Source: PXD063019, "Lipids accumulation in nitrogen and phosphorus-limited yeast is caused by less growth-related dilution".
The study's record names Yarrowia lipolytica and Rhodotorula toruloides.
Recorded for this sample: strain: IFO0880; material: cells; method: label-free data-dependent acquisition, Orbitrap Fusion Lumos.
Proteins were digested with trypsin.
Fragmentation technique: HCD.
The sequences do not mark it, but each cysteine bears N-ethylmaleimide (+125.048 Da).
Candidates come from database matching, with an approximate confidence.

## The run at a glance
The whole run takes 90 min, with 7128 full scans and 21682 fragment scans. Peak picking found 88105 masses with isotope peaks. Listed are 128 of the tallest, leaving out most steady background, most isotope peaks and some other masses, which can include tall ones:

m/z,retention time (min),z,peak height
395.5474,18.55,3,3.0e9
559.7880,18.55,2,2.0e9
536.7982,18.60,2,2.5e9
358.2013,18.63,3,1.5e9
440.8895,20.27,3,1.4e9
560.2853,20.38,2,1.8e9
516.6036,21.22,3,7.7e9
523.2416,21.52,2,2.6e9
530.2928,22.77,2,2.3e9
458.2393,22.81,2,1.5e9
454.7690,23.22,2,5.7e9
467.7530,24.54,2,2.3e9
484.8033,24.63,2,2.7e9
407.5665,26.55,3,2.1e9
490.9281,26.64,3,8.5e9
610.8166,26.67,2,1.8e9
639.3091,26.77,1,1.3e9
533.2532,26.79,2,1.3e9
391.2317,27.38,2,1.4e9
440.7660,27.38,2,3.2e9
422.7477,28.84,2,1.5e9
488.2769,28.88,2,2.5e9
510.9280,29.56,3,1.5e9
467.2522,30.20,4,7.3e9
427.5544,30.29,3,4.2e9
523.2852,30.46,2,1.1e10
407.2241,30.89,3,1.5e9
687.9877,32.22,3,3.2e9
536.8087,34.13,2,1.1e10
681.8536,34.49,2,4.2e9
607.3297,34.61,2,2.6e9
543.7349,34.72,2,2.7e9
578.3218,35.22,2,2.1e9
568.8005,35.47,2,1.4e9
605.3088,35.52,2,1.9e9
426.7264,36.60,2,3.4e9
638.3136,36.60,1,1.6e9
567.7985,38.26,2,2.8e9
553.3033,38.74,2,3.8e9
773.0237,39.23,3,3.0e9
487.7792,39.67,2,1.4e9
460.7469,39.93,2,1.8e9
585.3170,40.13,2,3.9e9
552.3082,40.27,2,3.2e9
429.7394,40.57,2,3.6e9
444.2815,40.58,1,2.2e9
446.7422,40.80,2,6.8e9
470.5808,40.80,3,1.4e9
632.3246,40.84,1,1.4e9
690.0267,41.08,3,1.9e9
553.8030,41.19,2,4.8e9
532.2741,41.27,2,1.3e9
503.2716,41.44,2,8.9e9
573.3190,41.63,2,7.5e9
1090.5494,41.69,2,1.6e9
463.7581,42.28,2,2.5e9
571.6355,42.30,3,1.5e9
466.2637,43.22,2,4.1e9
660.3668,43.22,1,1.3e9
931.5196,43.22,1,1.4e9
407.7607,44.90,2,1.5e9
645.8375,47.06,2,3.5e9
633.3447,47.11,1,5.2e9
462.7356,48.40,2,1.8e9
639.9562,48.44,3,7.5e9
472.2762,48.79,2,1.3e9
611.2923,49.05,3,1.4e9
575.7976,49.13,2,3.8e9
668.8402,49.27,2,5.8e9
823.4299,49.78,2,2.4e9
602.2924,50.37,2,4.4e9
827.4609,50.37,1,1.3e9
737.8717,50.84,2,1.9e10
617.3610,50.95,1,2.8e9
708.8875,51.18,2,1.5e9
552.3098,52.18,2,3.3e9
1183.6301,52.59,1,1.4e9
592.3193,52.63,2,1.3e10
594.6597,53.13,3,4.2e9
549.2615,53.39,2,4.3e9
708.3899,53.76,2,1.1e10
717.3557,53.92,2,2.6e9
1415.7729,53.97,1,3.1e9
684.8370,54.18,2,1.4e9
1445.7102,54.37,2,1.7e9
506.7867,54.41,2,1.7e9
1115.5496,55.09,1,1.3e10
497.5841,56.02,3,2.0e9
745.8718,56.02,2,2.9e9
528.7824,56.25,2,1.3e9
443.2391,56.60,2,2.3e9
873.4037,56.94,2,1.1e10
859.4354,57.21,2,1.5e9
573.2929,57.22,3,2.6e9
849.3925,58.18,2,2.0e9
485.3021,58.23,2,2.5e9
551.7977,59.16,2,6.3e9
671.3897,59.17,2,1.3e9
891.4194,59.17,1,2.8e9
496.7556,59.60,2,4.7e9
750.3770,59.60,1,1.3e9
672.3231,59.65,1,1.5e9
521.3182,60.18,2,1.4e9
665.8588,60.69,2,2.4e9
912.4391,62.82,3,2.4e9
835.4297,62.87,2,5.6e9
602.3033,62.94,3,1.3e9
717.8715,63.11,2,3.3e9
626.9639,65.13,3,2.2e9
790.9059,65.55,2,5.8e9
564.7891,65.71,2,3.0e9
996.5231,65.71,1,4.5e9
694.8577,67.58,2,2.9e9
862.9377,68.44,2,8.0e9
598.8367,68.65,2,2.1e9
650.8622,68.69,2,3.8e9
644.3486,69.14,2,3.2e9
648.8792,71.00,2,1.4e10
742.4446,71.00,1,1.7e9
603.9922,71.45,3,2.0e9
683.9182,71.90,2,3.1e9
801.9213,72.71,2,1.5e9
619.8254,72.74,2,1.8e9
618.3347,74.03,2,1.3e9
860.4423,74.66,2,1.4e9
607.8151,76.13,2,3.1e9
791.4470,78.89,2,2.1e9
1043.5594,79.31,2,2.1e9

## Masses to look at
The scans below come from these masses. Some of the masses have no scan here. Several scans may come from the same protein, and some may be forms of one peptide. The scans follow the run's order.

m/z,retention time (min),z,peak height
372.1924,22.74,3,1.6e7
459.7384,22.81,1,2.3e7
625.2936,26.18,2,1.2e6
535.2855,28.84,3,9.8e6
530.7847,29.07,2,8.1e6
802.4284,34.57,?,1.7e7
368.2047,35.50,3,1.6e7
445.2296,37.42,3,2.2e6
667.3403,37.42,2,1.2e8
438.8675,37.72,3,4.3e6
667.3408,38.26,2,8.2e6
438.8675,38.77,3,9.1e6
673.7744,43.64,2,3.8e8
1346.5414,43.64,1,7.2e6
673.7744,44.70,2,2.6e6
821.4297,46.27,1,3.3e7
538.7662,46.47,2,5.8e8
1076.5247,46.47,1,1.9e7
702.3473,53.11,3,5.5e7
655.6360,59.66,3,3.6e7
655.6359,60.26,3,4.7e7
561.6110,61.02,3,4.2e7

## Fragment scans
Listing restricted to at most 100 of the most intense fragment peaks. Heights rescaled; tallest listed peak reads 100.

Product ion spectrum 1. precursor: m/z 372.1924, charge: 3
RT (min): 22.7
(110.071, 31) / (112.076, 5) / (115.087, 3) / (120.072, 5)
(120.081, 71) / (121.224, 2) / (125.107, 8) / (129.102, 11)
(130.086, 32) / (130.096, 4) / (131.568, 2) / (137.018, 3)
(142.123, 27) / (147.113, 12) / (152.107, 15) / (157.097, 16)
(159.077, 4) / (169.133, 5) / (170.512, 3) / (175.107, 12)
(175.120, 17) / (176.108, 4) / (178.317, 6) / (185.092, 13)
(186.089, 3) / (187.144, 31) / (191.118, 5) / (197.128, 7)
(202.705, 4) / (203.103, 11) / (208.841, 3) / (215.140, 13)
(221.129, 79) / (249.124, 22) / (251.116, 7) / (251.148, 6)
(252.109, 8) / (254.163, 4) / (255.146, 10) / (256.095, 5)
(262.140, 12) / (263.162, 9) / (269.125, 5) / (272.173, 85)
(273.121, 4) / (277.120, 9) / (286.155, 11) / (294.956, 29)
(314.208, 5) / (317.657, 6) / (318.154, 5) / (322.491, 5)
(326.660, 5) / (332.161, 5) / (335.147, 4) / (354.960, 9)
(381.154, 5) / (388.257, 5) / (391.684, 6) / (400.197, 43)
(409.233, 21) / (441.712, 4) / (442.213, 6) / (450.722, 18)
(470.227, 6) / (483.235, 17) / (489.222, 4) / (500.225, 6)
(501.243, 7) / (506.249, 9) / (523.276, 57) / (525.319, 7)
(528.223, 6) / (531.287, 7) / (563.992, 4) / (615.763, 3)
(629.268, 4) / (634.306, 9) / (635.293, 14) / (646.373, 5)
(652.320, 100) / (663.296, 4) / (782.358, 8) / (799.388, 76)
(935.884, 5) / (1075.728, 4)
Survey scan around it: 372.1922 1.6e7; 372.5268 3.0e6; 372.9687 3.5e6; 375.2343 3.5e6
Fragment ions: [(175.120, "y1"), (272.173, "y2"), (409.233, "y3"), (523.276, "y4"), (262.140, "y4(2+)"), (652.320, "y5"), (326.660, "y5(2+)"), (799.388, "y6"), (400.197, "y6(2+)"), (450.722, "y7(2+)"), (501.243, "y8(2+)"), (215.140, "b2"), (254.163, "y2-H2O"), (255.146, "y2-NH3"), (506.249, "y4-NH3"), (634.306, "y5-H2O"), (635.293, "y5-NH3"), (317.657, "y5-H2O(2+)"), (318.154, "y5-NH3(2+)"), (782.358, "y6-NH3"), (391.684, "y6-NH3(2+)"), (441.712, "y7-H2O(2+)"), (442.213, "y7-NH3(2+)"), (197.128, "b2-H2O"), (187.144, "a2"), (175.107, "int. TT-CO"), (185.092, "int. TT-H2O"), (203.103, "int. TT"), (221.129, "int. TF-CO"), (249.124, "int. TF"), (252.109, "int. NH"), (277.120, "int. FE"), (381.154, "int. ENH"), (528.223, "int. FENH"), (110.071, "immonium H"), (120.081, "immonium F")]
Putative IDs: {"LTTFENHPR": 0.99}

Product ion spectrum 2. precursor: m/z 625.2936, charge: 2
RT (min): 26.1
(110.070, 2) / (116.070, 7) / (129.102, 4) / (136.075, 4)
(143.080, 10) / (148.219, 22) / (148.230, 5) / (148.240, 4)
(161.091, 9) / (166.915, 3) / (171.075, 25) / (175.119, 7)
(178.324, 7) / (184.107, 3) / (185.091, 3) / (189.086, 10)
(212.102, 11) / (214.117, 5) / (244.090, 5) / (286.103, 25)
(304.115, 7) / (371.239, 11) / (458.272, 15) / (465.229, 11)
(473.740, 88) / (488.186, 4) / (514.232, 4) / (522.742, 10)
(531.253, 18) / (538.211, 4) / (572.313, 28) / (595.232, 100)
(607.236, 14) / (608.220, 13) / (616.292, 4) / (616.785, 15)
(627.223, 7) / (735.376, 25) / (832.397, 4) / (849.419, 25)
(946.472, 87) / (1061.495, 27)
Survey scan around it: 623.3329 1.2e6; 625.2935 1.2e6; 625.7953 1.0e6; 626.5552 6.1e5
Fragment ions: [(175.119, "y1"), (371.239, "y3"), (458.272, "y4"), (572.313, "y5"), (735.376, "y6"), (849.419, "y7"), (946.472, "y8"), (473.740, "y8(2+)"), (1061.495, "y9"), (531.253, "y9(2+)"), (189.086, "b2"), (304.115, "b3"), (832.397, "y7-NH3"), (465.229, "y8-NH3(2+)"), (522.742, "y9-NH3(2+)"), (171.075, "b2-H2O"), (286.103, "b3-H2O"), (161.091, "a2"), (616.292, "precursor-H2O(2+)"), (616.785, "precursor-NH3(2+)"), (184.107, "int. PN-CO"), (185.091, "int. SP"), (212.102, "int. PN"), (136.075, "immonium Y")]
Putative IDs: {"STDPNYNSPVR": 0.99}

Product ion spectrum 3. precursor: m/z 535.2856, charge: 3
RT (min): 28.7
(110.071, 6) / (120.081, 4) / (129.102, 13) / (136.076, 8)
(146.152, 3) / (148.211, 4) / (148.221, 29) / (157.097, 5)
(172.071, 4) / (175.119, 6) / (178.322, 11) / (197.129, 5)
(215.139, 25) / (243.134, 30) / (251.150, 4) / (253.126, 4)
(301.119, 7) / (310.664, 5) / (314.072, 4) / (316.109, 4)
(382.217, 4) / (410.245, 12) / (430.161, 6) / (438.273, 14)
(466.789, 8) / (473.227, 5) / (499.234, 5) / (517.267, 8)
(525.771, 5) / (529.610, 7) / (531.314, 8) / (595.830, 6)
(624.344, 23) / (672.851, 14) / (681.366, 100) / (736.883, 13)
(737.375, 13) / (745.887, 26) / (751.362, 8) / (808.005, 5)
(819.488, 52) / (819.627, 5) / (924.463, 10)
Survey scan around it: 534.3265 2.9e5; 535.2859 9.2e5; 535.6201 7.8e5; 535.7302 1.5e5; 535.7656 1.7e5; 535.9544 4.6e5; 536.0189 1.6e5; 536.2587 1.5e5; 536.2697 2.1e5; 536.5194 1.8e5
Fragment ions: [(438.273, "y4"), (819.488, "y7"), (410.245, "y7(2+)"), (466.789, "y8(2+)"), (531.314, "y9(2+)"), (595.830, "y10(2+)"), (624.344, "y11(2+)"), (681.366, "y12(2+)"), (745.887, "y13(2+)"), (243.134, "b2"), (129.102, "y1-H2O"), (672.851, "y12-NH3(2+)"), (736.883, "y13-H2O(2+)"), (737.375, "y13-NH3(2+)"), (215.139, "a2"), (529.610, "precursor-NH3(3+)"), (172.071, "int. NG"), (430.161, "int. ENGE")]
Putative IDs: {"LENGEELPQRPPPK": 0.99}

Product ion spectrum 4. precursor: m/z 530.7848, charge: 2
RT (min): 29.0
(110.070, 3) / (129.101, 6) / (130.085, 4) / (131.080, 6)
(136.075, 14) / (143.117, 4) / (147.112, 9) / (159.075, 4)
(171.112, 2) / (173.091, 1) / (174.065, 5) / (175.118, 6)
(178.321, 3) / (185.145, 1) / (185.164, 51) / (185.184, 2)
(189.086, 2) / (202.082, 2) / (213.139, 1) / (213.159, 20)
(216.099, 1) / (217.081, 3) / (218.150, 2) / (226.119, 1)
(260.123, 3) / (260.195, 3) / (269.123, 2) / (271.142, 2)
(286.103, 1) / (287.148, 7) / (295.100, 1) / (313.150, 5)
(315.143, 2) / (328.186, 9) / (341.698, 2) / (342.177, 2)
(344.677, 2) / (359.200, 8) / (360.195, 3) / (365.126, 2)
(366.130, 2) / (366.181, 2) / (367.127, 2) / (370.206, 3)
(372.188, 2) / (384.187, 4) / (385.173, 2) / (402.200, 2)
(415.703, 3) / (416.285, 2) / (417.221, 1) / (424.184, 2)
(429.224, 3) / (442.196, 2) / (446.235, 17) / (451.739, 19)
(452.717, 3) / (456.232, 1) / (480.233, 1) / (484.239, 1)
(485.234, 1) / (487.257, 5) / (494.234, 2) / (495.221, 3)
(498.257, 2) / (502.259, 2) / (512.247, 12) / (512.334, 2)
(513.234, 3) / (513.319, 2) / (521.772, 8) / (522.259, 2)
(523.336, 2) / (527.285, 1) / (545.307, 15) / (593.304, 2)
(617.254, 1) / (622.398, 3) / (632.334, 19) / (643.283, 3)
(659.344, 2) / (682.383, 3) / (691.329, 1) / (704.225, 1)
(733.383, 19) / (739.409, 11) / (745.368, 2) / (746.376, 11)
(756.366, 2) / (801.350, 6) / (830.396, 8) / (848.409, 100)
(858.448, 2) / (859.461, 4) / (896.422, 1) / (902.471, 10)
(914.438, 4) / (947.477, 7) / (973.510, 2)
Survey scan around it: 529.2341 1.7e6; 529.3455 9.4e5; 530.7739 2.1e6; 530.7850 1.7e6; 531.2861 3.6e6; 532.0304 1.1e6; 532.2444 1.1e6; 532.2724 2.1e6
Fragment ions: [(175.118, "y1"), (359.200, "y3"), (446.235, "y4"), (545.307, "y5"), (632.334, "y6"), (733.383, "y7"), (848.409, "y8"), (947.477, "y9"), (213.159, "b2"), (328.186, "b3"), (342.177, "y3-NH3"), (830.396, "y8-H2O"), (415.703, "y8-H2O(2+)"), (498.257, "b5-H2O"), (185.164, "a2"), (189.086, "int. TS"), (217.081, "int. DT")]
Putative IDs: {"LVDTSVSPSR": 0.99}

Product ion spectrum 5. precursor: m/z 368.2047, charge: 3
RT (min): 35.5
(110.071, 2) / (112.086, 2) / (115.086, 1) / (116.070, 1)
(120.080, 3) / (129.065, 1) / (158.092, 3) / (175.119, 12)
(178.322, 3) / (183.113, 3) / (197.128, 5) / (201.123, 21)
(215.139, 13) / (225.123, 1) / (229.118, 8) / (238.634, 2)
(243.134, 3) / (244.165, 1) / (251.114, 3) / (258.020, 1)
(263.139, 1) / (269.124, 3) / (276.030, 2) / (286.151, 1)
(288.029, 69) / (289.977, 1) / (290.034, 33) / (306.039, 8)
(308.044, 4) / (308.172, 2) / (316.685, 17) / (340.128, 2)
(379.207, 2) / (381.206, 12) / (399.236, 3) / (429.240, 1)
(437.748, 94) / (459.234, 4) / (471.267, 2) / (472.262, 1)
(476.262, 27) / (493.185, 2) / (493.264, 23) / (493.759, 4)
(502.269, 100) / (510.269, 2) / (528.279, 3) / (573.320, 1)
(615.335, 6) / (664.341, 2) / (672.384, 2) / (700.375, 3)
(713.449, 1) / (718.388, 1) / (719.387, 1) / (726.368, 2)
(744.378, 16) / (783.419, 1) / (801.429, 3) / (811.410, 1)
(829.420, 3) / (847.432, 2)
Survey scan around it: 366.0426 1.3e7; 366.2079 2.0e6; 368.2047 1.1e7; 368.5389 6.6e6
Fragment ions: [(175.119, "y1"), (379.207, "y3"), (476.262, "y4"), (238.634, "y4(2+)"), (316.685, "y5(2+)"), (381.206, "y6(2+)"), (437.748, "y7(2+)"), (502.269, "y8(2+)"), (229.118, "b2"), (158.092, "y1-NH3"), (459.234, "y4-NH3"), (615.335, "y5-NH3"), (308.172, "y5-NH3(2+)"), (744.378, "y6-NH3"), (493.264, "y8-H2O(2+)"), (493.759, "y8-NH3(2+)"), (201.123, "a2"), (215.139, "int. EI-CO"), (225.123, "int. EI-H2O"), (243.134, "int. EI"), (286.151, "int. ER"), (399.236, "int. IER"), (528.279, "int. EIER"), (112.086, "immonium R-NH3"), (120.080, "immonium F")]
Putative IDs: {"VEIERPGFR": 0.99}

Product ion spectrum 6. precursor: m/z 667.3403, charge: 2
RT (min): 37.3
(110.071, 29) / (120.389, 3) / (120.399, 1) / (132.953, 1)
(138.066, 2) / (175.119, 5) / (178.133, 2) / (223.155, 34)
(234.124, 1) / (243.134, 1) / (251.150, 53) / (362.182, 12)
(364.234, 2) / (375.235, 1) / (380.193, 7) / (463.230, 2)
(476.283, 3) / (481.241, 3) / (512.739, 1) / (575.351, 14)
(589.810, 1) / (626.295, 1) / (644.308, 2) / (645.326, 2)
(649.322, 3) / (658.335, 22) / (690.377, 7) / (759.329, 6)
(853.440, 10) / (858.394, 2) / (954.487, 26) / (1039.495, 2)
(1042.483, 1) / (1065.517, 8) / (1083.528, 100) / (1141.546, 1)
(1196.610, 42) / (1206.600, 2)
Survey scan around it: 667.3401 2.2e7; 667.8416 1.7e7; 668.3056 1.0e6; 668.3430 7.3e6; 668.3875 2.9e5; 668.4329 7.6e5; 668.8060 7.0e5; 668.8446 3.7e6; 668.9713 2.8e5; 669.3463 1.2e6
Fragment ions: [(175.119, "y1"), (375.235, "y3"), (476.283, "y4"), (575.351, "y5"), (690.377, "y6"), (853.440, "y7"), (954.487, "y8"), (1083.528, "y9"), (1196.610, "y10"), (251.150, "b2"), (380.193, "b3"), (481.241, "b4"), (644.308, "b5"), (759.329, "b6"), (858.394, "b7"), (1065.517, "y9-H2O"), (589.810, "y10-H2O(2+)"), (362.182, "b3-H2O"), (463.230, "b4-H2O"), (626.295, "b5-H2O"), (1042.483, "b9-H2O"), (1141.546, "b10-H2O"), (223.155, "a2"), (658.335, "precursor-H2O(2+)"), (243.134, "int. LE"), (110.071, "immonium H")]
Putative IDs: {"HLETYDVTTVR": 0.99}

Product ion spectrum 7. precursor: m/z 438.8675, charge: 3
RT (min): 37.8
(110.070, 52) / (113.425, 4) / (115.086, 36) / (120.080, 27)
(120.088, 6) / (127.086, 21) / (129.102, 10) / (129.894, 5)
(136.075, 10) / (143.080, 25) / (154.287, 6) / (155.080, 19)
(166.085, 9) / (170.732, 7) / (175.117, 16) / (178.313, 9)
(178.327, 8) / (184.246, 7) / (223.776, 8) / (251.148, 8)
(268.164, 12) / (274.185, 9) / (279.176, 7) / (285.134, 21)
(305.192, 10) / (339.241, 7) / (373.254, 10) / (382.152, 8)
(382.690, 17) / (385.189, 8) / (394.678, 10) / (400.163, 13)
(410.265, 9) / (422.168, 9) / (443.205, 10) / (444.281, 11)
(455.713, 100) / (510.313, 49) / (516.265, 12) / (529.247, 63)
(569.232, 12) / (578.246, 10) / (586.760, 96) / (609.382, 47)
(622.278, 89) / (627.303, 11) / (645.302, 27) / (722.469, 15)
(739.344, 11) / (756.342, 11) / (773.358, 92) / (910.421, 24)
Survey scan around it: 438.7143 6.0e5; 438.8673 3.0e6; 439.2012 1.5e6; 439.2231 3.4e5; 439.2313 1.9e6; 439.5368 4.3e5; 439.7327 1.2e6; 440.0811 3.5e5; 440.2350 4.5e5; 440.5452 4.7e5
Fragment ions: [(175.117, "y1"), (516.265, "y3"), (645.302, "y4"), (773.358, "y5"), (910.421, "y6"), (455.713, "y6(2+)"), (529.247, "y7(2+)"), (586.760, "y8(2+)"), (622.278, "y9(2+)"), (143.080, "b2"), (578.246, "y8-NH3(2+)"), (115.086, "a2"), (285.134, "int. FH"), (400.163, "int. DFH"), (110.070, "immonium H"), (120.080, "immonium F")]
Putative IDs: {"AADFHQECIR": 0.99}

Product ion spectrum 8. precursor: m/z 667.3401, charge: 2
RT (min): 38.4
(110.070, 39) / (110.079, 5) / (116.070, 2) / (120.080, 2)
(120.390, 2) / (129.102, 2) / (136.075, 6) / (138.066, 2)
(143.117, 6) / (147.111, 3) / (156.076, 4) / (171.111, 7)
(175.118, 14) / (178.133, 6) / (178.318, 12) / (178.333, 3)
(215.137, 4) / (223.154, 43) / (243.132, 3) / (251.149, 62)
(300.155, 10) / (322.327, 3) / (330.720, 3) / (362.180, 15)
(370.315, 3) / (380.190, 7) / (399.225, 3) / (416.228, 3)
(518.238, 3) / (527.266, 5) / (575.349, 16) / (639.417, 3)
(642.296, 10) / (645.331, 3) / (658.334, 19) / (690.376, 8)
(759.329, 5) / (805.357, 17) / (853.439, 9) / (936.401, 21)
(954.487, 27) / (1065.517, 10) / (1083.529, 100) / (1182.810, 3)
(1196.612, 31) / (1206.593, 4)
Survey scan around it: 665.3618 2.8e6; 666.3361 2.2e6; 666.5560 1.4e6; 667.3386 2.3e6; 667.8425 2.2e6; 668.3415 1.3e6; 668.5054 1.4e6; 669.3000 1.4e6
Same precursor as scan 6. Recurring here: scan 6's b6, y1, y5, y6, y7, y8, y9 and y10.
Fragment ions: [(175.118, "y1"), (575.349, "y5"), (690.376, "y6"), (853.439, "y7"), (954.487, "y8"), (1083.529, "y9"), (1196.612, "y10"), (251.149, "b2"), (380.190, "b3"), (759.329, "b6"), (1065.517, "y9-H2O"), (362.180, "b3-H2O"), (223.154, "a2"), (658.334, "precursor-H2O(2+)"), (215.137, "int. LE-CO"), (243.132, "int. LE"), (110.070, "immonium H"), (136.075, "immonium Y")]
Putative IDs: {"HLETYDVTTVR": 0.99}

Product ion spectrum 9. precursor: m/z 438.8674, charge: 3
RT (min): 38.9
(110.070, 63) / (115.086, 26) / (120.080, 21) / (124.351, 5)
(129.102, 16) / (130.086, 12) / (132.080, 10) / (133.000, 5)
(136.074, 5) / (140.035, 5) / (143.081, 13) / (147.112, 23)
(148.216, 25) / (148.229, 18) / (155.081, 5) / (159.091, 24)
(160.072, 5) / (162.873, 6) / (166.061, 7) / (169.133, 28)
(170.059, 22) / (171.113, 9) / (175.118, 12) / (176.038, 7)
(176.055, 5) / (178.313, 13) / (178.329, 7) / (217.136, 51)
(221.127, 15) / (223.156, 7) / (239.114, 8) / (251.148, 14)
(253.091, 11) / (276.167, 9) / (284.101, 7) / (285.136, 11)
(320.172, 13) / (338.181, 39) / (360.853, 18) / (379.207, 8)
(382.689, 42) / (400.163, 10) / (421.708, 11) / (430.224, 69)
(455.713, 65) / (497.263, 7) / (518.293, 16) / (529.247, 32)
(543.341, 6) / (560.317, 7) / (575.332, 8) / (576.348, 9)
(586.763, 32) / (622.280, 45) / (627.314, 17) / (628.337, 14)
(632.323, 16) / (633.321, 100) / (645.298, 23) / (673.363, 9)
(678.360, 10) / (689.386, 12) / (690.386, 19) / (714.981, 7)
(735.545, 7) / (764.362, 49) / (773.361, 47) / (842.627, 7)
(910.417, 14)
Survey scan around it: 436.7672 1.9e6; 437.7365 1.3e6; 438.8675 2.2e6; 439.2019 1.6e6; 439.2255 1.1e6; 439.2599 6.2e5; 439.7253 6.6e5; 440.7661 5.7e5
Same precursor as scan 7. The peaks in common include scan 7's y1, y4, y5, y6, y6(2+), y7(2+), y8(2+) and y9(2+).
Fragment ions: [(175.118, "y1"), (645.298, "y4"), (773.361, "y5"), (910.417, "y6"), (455.713, "y6(2+)"), (529.247, "y7(2+)"), (586.763, "y8(2+)"), (622.280, "y9(2+)"), (143.081, "b2"), (115.086, "a2"), (400.163, "int. DFH"), (110.070, "immonium H"), (120.080, "immonium F")]
Putative IDs: {"AADFHQECIR": 0.99}

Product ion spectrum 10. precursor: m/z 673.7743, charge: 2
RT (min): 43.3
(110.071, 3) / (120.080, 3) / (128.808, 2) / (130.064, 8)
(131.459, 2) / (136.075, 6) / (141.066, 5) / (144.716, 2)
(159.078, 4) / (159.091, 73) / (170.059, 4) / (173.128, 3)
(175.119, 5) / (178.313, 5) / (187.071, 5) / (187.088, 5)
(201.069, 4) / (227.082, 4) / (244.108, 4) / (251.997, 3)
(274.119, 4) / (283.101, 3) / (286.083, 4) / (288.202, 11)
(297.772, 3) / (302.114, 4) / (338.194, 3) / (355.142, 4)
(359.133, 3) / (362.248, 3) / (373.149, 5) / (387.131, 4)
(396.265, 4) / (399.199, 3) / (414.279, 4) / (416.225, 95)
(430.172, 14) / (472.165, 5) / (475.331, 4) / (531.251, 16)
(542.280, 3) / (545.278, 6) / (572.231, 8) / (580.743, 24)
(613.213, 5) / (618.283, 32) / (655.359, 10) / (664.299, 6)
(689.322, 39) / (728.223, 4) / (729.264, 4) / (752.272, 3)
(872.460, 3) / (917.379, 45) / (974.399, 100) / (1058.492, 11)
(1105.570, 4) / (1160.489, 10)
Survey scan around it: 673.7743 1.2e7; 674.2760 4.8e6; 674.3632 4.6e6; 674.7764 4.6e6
Fragment ions: [(175.119, "y1"), (416.225, "y4"), (531.251, "y5"), (618.283, "y6"), (689.322, "y7"), (917.379, "y8"), (974.399, "y9"), (1160.489, "y10"), (580.743, "y10(2+)"), (187.071, "b2"), (373.149, "b3"), (430.172, "b4"), (729.264, "b6"), (399.199, "y4-NH3"), (572.231, "y10-NH3(2+)"), (355.142, "b3-H2O"), (159.078, "a2"), (244.108, "int. WG"), (274.119, "int. DW-CO"), (286.083, "int. GC"), (302.114, "int. DW"), (359.133, "int. DWG"), (387.131, "int. CAS"), (472.165, "int. WGC"), (159.091, "immonium W")]
Putative IDs: {"ADWGCASDPSGR": 0.99}

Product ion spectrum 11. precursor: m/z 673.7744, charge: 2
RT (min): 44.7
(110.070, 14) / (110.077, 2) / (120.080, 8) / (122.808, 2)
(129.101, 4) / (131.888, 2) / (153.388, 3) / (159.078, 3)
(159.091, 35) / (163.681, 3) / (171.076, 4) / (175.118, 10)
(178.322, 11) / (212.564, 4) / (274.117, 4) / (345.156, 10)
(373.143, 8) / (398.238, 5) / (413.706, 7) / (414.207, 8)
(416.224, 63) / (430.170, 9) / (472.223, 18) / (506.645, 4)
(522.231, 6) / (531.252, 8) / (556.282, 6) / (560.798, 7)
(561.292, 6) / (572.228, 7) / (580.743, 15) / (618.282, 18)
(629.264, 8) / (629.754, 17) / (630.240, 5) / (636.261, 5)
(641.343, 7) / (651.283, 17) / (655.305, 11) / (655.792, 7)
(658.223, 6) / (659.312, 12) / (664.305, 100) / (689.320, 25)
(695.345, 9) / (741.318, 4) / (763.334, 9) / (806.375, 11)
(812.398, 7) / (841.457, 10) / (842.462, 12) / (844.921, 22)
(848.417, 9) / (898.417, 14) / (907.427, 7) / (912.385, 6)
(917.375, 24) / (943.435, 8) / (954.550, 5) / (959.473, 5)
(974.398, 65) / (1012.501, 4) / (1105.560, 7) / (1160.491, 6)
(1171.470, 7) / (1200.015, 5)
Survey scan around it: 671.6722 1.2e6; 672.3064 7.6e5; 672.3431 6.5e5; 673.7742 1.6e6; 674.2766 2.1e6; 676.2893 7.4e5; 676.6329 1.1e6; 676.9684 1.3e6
Same precursor as scan 10. The peaks in common include scan 10's y4, y5, y6, y7, y8, y9, y10 and y10(2+).
Fragment ions: [(175.118, "y1"), (416.224, "y4"), (531.252, "y5"), (618.282, "y6"), (689.320, "y7"), (917.375, "y8"), (974.398, "y9"), (1160.491, "y10"), (580.743, "y10(2+)"), (430.170, "b4"), (658.223, "b5"), (572.228, "y10-NH3(2+)"), (159.078, "a2"), (345.156, "a3"), (159.091, "immonium W")]
Putative IDs: {"ADWGCASDPSGR": 0.99}

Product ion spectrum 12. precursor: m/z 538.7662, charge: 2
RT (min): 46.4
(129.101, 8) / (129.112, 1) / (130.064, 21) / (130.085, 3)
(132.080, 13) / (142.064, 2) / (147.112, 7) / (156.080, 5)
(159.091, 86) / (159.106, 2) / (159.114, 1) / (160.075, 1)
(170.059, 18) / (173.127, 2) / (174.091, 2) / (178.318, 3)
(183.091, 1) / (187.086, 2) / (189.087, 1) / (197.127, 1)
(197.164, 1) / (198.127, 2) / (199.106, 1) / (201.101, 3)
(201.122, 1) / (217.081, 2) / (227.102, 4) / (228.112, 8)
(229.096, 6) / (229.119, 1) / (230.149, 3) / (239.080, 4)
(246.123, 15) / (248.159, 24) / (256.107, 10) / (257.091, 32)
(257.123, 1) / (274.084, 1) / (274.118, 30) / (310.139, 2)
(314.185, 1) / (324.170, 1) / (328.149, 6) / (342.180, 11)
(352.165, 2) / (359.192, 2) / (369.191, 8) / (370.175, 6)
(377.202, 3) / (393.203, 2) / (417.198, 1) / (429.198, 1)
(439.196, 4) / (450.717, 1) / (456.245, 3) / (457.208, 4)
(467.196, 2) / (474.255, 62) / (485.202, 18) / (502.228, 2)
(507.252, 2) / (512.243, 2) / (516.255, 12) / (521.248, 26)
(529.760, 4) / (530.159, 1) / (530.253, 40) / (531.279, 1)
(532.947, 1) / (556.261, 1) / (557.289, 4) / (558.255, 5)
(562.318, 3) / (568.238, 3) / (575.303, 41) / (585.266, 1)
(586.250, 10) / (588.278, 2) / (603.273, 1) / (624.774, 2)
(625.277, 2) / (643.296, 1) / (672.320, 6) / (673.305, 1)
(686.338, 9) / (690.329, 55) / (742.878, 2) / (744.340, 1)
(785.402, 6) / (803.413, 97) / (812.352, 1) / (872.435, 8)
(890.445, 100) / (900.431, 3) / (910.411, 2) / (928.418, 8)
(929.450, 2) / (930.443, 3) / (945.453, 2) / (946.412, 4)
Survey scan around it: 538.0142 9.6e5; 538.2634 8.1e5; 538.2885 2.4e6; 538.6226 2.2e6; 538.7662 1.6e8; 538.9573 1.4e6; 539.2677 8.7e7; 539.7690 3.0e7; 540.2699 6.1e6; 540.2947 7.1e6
Fragment ions: [(147.112, "y1"), (248.159, "y2"), (377.202, "y3"), (474.255, "y4"), (575.303, "y5"), (690.329, "y6"), (803.413, "y7"), (890.445, "y8"), (274.118, "b2"), (502.228, "b4"), (603.273, "b5"), (129.101, "y1-H2O"), (130.085, "y1-NH3"), (230.149, "y2-H2O"), (359.192, "y3-H2O"), (456.245, "y4-H2O"), (229.119, "y4-NH3(2+)"), (557.289, "y5-H2O"), (672.320, "y6-H2O"), (673.305, "y6-NH3"), (785.402, "y7-H2O"), (393.203, "y7-H2O(2+)"), (872.435, "y8-H2O"), (256.107, "b2-H2O"), (369.191, "b3-H2O"), (585.266, "b5-H2O"), (246.123, "a2"), (529.760, "precursor-H2O(2+)"), (530.253, "precursor-NH3(2+)"), (173.127, "int. SL-CO"), (189.087, "int. DT-CO"), (199.106, "int. TP"), (201.122, "int. SL"), (217.081, "int. DT"), (227.102, "int. PE"), (310.139, "int. TPE-H2O"), (328.149, "int. TPE"), (417.198, "int. SLDT"), (429.198, "int. TPET"), (159.091, "immonium W")]
Putative IDs: {"WSLDTPETK": 0.99}

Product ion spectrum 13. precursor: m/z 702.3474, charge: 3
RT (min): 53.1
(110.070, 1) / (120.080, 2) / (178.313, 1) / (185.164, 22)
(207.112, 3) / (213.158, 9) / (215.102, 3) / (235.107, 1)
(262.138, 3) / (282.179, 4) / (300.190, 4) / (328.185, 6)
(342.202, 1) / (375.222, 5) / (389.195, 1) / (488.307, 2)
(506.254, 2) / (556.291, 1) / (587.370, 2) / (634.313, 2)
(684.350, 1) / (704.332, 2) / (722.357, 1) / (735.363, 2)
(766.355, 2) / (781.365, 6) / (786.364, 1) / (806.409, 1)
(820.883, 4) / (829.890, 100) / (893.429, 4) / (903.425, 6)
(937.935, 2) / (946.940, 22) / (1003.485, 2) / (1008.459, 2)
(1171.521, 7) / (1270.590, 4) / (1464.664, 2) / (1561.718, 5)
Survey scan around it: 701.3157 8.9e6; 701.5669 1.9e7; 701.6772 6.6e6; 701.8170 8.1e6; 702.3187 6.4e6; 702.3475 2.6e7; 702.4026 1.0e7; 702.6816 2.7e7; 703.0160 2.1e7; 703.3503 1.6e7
Fragment ions: [(506.254, "y4"), (634.313, "y5"), (735.363, "y6"), (806.409, "y7"), (893.429, "y8"), (1008.459, "y9"), (1171.521, "y10"), (1270.590, "y11"), (704.332, "y12(2+)"), (1464.664, "y13"), (1561.718, "y14"), (781.365, "y14(2+)"), (829.890, "y15(2+)"), (903.425, "y16(2+)"), (946.940, "y17(2+)"), (1003.485, "y18(2+)"), (213.158, "b2"), (300.190, "b3"), (820.883, "y15-H2O(2+)"), (937.935, "y17-H2O(2+)"), (282.179, "b3-H2O"), (185.164, "a2"), (207.112, "int. SF-CO"), (235.107, "int. SF"), (389.195, "int. PPGH"), (110.070, "immonium H"), (120.080, "immonium F")]
Putative IDs: {"VISFPPGHVYDSATQETTR": 0.99}

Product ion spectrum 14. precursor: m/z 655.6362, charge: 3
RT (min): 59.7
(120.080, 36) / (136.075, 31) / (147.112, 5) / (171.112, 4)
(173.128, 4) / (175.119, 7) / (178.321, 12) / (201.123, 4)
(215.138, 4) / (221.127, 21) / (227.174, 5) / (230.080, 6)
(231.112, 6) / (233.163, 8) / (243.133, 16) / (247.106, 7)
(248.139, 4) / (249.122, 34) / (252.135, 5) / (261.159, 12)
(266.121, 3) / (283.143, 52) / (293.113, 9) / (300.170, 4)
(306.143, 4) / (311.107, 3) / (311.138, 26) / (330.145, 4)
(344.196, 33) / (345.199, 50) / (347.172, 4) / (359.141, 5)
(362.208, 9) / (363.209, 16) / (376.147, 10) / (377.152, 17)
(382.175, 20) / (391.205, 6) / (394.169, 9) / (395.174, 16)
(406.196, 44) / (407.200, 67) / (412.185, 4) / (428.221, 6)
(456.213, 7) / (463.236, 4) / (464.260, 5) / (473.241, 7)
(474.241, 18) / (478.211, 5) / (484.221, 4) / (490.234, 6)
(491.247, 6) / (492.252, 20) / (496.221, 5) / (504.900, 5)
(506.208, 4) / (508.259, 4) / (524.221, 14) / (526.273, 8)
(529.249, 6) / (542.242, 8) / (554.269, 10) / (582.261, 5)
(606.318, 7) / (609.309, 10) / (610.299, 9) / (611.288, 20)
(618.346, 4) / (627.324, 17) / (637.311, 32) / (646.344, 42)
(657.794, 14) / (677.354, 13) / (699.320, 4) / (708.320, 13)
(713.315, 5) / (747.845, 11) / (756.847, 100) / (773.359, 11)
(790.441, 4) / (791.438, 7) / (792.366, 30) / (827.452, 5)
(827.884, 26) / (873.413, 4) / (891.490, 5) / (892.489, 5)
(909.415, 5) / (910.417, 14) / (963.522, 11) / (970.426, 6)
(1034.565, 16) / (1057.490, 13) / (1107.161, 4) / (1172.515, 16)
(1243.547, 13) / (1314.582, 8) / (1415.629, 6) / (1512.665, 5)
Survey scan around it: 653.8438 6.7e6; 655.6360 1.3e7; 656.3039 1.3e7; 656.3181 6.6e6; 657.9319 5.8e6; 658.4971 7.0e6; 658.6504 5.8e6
Against scan 7, this peptide measures about 650.31 Da heavier. Recurring here: that scan's y1, y5, y6 and y7(2+).
Fragment ions: [(175.119, "y1"), (773.359, "y5"), (910.417, "y6"), (1057.490, "y7"), (529.249, "y7(2+)"), (1172.515, "y8"), (1243.547, "y9"), (1314.582, "y10"), (657.794, "y10(2+)"), (1415.629, "y11"), (708.320, "y11(2+)"), (756.847, "y12(2+)"), (792.366, "y13(2+)"), (827.884, "y14(2+)"), (909.415, "y15(2+)"), (311.138, "b2"), (382.175, "b3"), (699.320, "y11-H2O(2+)"), (747.845, "y12-H2O(2+)"), (283.143, "a2"), (306.143, "int. YAA"), (120.080, "immonium F"), (136.075, "immonium Y")]
Putative IDs: {"FYAAPTAADFHQECIR": 0.99}

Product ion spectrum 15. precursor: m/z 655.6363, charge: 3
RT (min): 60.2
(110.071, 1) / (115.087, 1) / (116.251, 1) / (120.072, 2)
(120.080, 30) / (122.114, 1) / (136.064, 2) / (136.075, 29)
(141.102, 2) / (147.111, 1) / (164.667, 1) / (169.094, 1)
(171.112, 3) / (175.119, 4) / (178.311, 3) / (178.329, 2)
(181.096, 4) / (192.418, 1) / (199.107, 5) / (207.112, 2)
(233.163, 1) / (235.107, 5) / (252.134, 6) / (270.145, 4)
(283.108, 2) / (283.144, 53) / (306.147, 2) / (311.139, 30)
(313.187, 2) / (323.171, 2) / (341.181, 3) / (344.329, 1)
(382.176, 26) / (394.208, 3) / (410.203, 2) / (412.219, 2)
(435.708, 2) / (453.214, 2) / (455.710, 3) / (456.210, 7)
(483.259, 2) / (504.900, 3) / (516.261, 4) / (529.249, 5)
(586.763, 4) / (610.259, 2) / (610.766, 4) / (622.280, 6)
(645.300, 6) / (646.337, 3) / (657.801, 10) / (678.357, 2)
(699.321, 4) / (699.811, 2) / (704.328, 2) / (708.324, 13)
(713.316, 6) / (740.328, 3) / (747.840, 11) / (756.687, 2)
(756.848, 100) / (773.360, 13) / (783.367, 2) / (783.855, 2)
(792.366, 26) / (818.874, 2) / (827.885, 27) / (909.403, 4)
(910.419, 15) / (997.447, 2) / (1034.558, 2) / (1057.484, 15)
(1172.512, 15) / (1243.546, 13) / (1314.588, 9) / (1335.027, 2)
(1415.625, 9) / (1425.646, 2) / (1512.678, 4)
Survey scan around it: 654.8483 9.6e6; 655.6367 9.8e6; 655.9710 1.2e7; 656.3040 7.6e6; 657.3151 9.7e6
The same precursor as scan 14. Shared peaks include scan 14's y10, y10(2+), y11, y11(2+), y12(2+), y13(2+), y14(2+) and y15(2+).
Fragment ions: [(175.119, "y1"), (516.261, "y3"), (645.300, "y4"), (773.360, "y5"), (910.419, "y6"), (455.710, "y6(2+)"), (1057.484, "y7"), (529.249, "y7(2+)"), (1172.512, "y8"), (586.763, "y8(2+)"), (1243.546, "y9"), (622.280, "y9(2+)"), (1314.588, "y10"), (657.801, "y10(2+)"), (1415.625, "y11"), (708.324, "y11(2+)"), (1512.678, "y12"), (756.848, "y12(2+)"), (792.366, "y13(2+)"), (827.885, "y14(2+)"), (909.403, "y15(2+)"), (311.139, "b2"), (382.176, "b3"), (453.214, "b4"), (699.321, "y11-H2O(2+)"), (699.811, "y11-NH3(2+)"), (747.840, "y12-H2O(2+)"), (783.367, "y13-H2O(2+)"), (783.855, "y13-NH3(2+)"), (818.874, "y14-H2O(2+)"), (704.328, "b7-H2O"), (283.144, "a2"), (171.112, "int. PT-CO"), (181.096, "int. PT-H2O"), (199.107, "int. PT"), (207.112, "int. YA-CO"), (235.107, "int. YA"), (252.134, "int. APT-H2O"), (270.145, "int. APT"), (306.147, "int. YAA"), (341.181, "int. AAPT"), (456.210, "int. PTAAD"), (110.071, "immonium H"), (120.080, "immonium F"), (136.075, "immonium Y")]
Putative IDs: {"FYAAPTAADFHQECIR": 0.99}

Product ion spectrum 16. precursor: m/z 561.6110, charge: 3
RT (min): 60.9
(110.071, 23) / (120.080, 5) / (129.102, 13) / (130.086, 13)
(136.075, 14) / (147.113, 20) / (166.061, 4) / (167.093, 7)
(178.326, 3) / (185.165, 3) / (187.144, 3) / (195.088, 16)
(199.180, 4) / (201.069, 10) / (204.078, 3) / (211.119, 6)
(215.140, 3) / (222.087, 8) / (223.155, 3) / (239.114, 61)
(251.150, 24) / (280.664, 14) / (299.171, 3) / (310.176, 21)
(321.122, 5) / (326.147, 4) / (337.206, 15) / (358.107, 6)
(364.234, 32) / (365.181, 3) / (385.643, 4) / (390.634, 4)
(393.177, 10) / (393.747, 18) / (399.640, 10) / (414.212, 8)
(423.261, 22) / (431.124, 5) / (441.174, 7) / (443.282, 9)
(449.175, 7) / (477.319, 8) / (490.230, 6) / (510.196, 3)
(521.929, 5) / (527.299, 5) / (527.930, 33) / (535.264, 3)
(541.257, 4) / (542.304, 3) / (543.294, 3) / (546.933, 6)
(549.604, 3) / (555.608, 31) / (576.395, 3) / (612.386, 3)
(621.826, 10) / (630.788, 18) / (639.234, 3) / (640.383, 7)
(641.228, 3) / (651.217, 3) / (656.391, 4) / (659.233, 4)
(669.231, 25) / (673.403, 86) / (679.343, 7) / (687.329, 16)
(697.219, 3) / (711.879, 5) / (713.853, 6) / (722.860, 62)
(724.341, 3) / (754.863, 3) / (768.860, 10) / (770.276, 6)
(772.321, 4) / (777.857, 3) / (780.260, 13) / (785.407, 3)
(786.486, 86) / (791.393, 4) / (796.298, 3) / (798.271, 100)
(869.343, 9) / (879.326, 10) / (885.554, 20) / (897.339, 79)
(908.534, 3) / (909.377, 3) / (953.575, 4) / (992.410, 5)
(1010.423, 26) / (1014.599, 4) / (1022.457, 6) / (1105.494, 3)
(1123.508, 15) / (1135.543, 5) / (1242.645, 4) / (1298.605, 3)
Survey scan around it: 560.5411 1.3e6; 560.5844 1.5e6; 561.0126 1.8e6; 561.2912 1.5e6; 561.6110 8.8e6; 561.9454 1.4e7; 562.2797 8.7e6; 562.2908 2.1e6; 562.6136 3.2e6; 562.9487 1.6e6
Fragment ions: [(147.113, "y1"), (310.176, "y2"), (423.261, "y3"), (280.664, "y4(2+)"), (673.403, "y5"), (337.206, "y5(2+)"), (786.486, "y6"), (393.747, "y6(2+)"), (885.554, "y7"), (443.282, "y7(2+)"), (1014.599, "y8"), (1242.645, "y9"), (621.826, "y9(2+)"), (679.343, "y10(2+)"), (722.860, "y11(2+)"), (791.393, "y12(2+)"), (527.930, "y12(3+)"), (239.114, "b2"), (326.147, "b3"), (441.174, "b4"), (669.231, "b5"), (798.271, "b6"), (399.640, "b6(2+)"), (897.339, "b7"), (449.175, "b7(2+)"), (1010.423, "b8"), (1123.508, "b9"), (630.788, "b10(2+)"), (687.329, "b11(2+)"), (768.860, "b12(2+)"), (129.102, "y1-H2O"), (130.086, "y1-NH3"), (543.294, "y4-NH3"), (713.853, "y11-H2O(2+)"), (651.217, "b5-H2O"), (780.260, "b6-H2O"), (390.634, "b6-H2O(2+)"), (879.326, "b7-H2O"), (992.410, "b8-H2O"), (1105.494, "b9-H2O"), (211.119, "a2"), (770.276, "a6"), (869.343, "a7"), (555.608, "precursor-H2O(3+)"), (223.155, "int. LH-CO"), (251.150, "int. LH"), (358.107, "int. CE"), (364.234, "int. ILH"), (414.212, "int. HLY"), (431.124, "int. SDC"), (477.319, "int. ILHL"), (527.299, "int. LHLY"), (110.071, "immonium H"), (136.075, "immonium Y")]
Putative IDs: {"THSDCEVILHLYK": 0.99}

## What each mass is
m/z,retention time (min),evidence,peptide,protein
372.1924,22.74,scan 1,LTTFENHPR,Calcium-activated chloride channel-domain containing protein (A0A0K3CNF5)
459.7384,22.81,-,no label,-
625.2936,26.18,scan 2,STDPNYNSPVR,Calcium-activated chloride channel-domain containing protein (A0A0K3CNF5)
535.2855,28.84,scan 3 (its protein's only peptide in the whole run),LENGEELPQRPPPK,Uncharacterized protein (A0A0K3C7L4) (rests on one peptide)
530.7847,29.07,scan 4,LVDTSVSPSR,asparagine synthase (glutamine-hydrolyzing) (A0A2T0A6F3)
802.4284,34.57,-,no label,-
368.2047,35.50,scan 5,VEIERPGFR,Calcium-activated chloride channel-domain containing protein (A0A0K3CNF5)
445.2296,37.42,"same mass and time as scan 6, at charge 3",HLETYDVTTVR,asparagine synthase (glutamine-hydrolyzing) (A0A2T0A6F3)
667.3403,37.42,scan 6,HLETYDVTTVR,asparagine synthase (glutamine-hydrolyzing) (A0A2T0A6F3)
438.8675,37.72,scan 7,AADFHQECIR,asparagine synthase (glutamine-hydrolyzing) (A0A2T0A6F3)
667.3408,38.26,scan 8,HLETYDVTTVR,asparagine synthase (glutamine-hydrolyzing) (A0A2T0A6F3)
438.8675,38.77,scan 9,AADFHQECIR,asparagine synthase (glutamine-hydrolyzing) (A0A2T0A6F3)
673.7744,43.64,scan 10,ADWGCASDPSGR,asparagine synthase (glutamine-hydrolyzing) (A0A2T0A6F3)
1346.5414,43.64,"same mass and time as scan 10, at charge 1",ADWGCASDPSGR,asparagine synthase (glutamine-hydrolyzing) (A0A2T0A6F3)
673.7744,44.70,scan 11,ADWGCASDPSGR,asparagine synthase (glutamine-hydrolyzing) (A0A2T0A6F3)
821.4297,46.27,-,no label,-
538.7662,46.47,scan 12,WSLDTPETK,asparagine synthase (glutamine-hydrolyzing) (A0A2T0A6F3)
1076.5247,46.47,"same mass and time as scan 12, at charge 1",WSLDTPETK,asparagine synthase (glutamine-hydrolyzing) (A0A2T0A6F3)
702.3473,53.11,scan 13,VISFPPGHVYDSATQETTR,asparagine synthase (glutamine-hydrolyzing) (A0A2T0A6F3)
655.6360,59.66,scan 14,FYAAPTAADFHQECIR,asparagine synthase (glutamine-hydrolyzing) (A0A2T0A6F3)
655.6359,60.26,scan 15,FYAAPTAADFHQECIR,asparagine synthase (glutamine-hydrolyzing) (A0A2T0A6F3)
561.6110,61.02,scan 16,THSDCEVILHLYK,asparagine synthase (glutamine-hydrolyzing) (A0A2T0A6F3)

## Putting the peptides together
- Scans 1, 2 and 5: 3 peptides of Calcium-activated chloride channel-domain containing protein (FGENESH: predicted gene_16.51, A0A0K3CNF5). These scans cover residues 12-22, 297-305 and 397-405 of its 839 residues.
- Scans 4, 6, 7, 8, 9, 10, 11, 12, 13, 14, 15 and 16: 8 peptides of asparagine synthase (glutamine-hydrolyzing) (AAT19DRAFT_15137, A0A2T0A6F3). These scans cover residues 97-109, 127-136, 177-195, 353-363, 399-414, 541-549 and 578-589 of its 605 residues.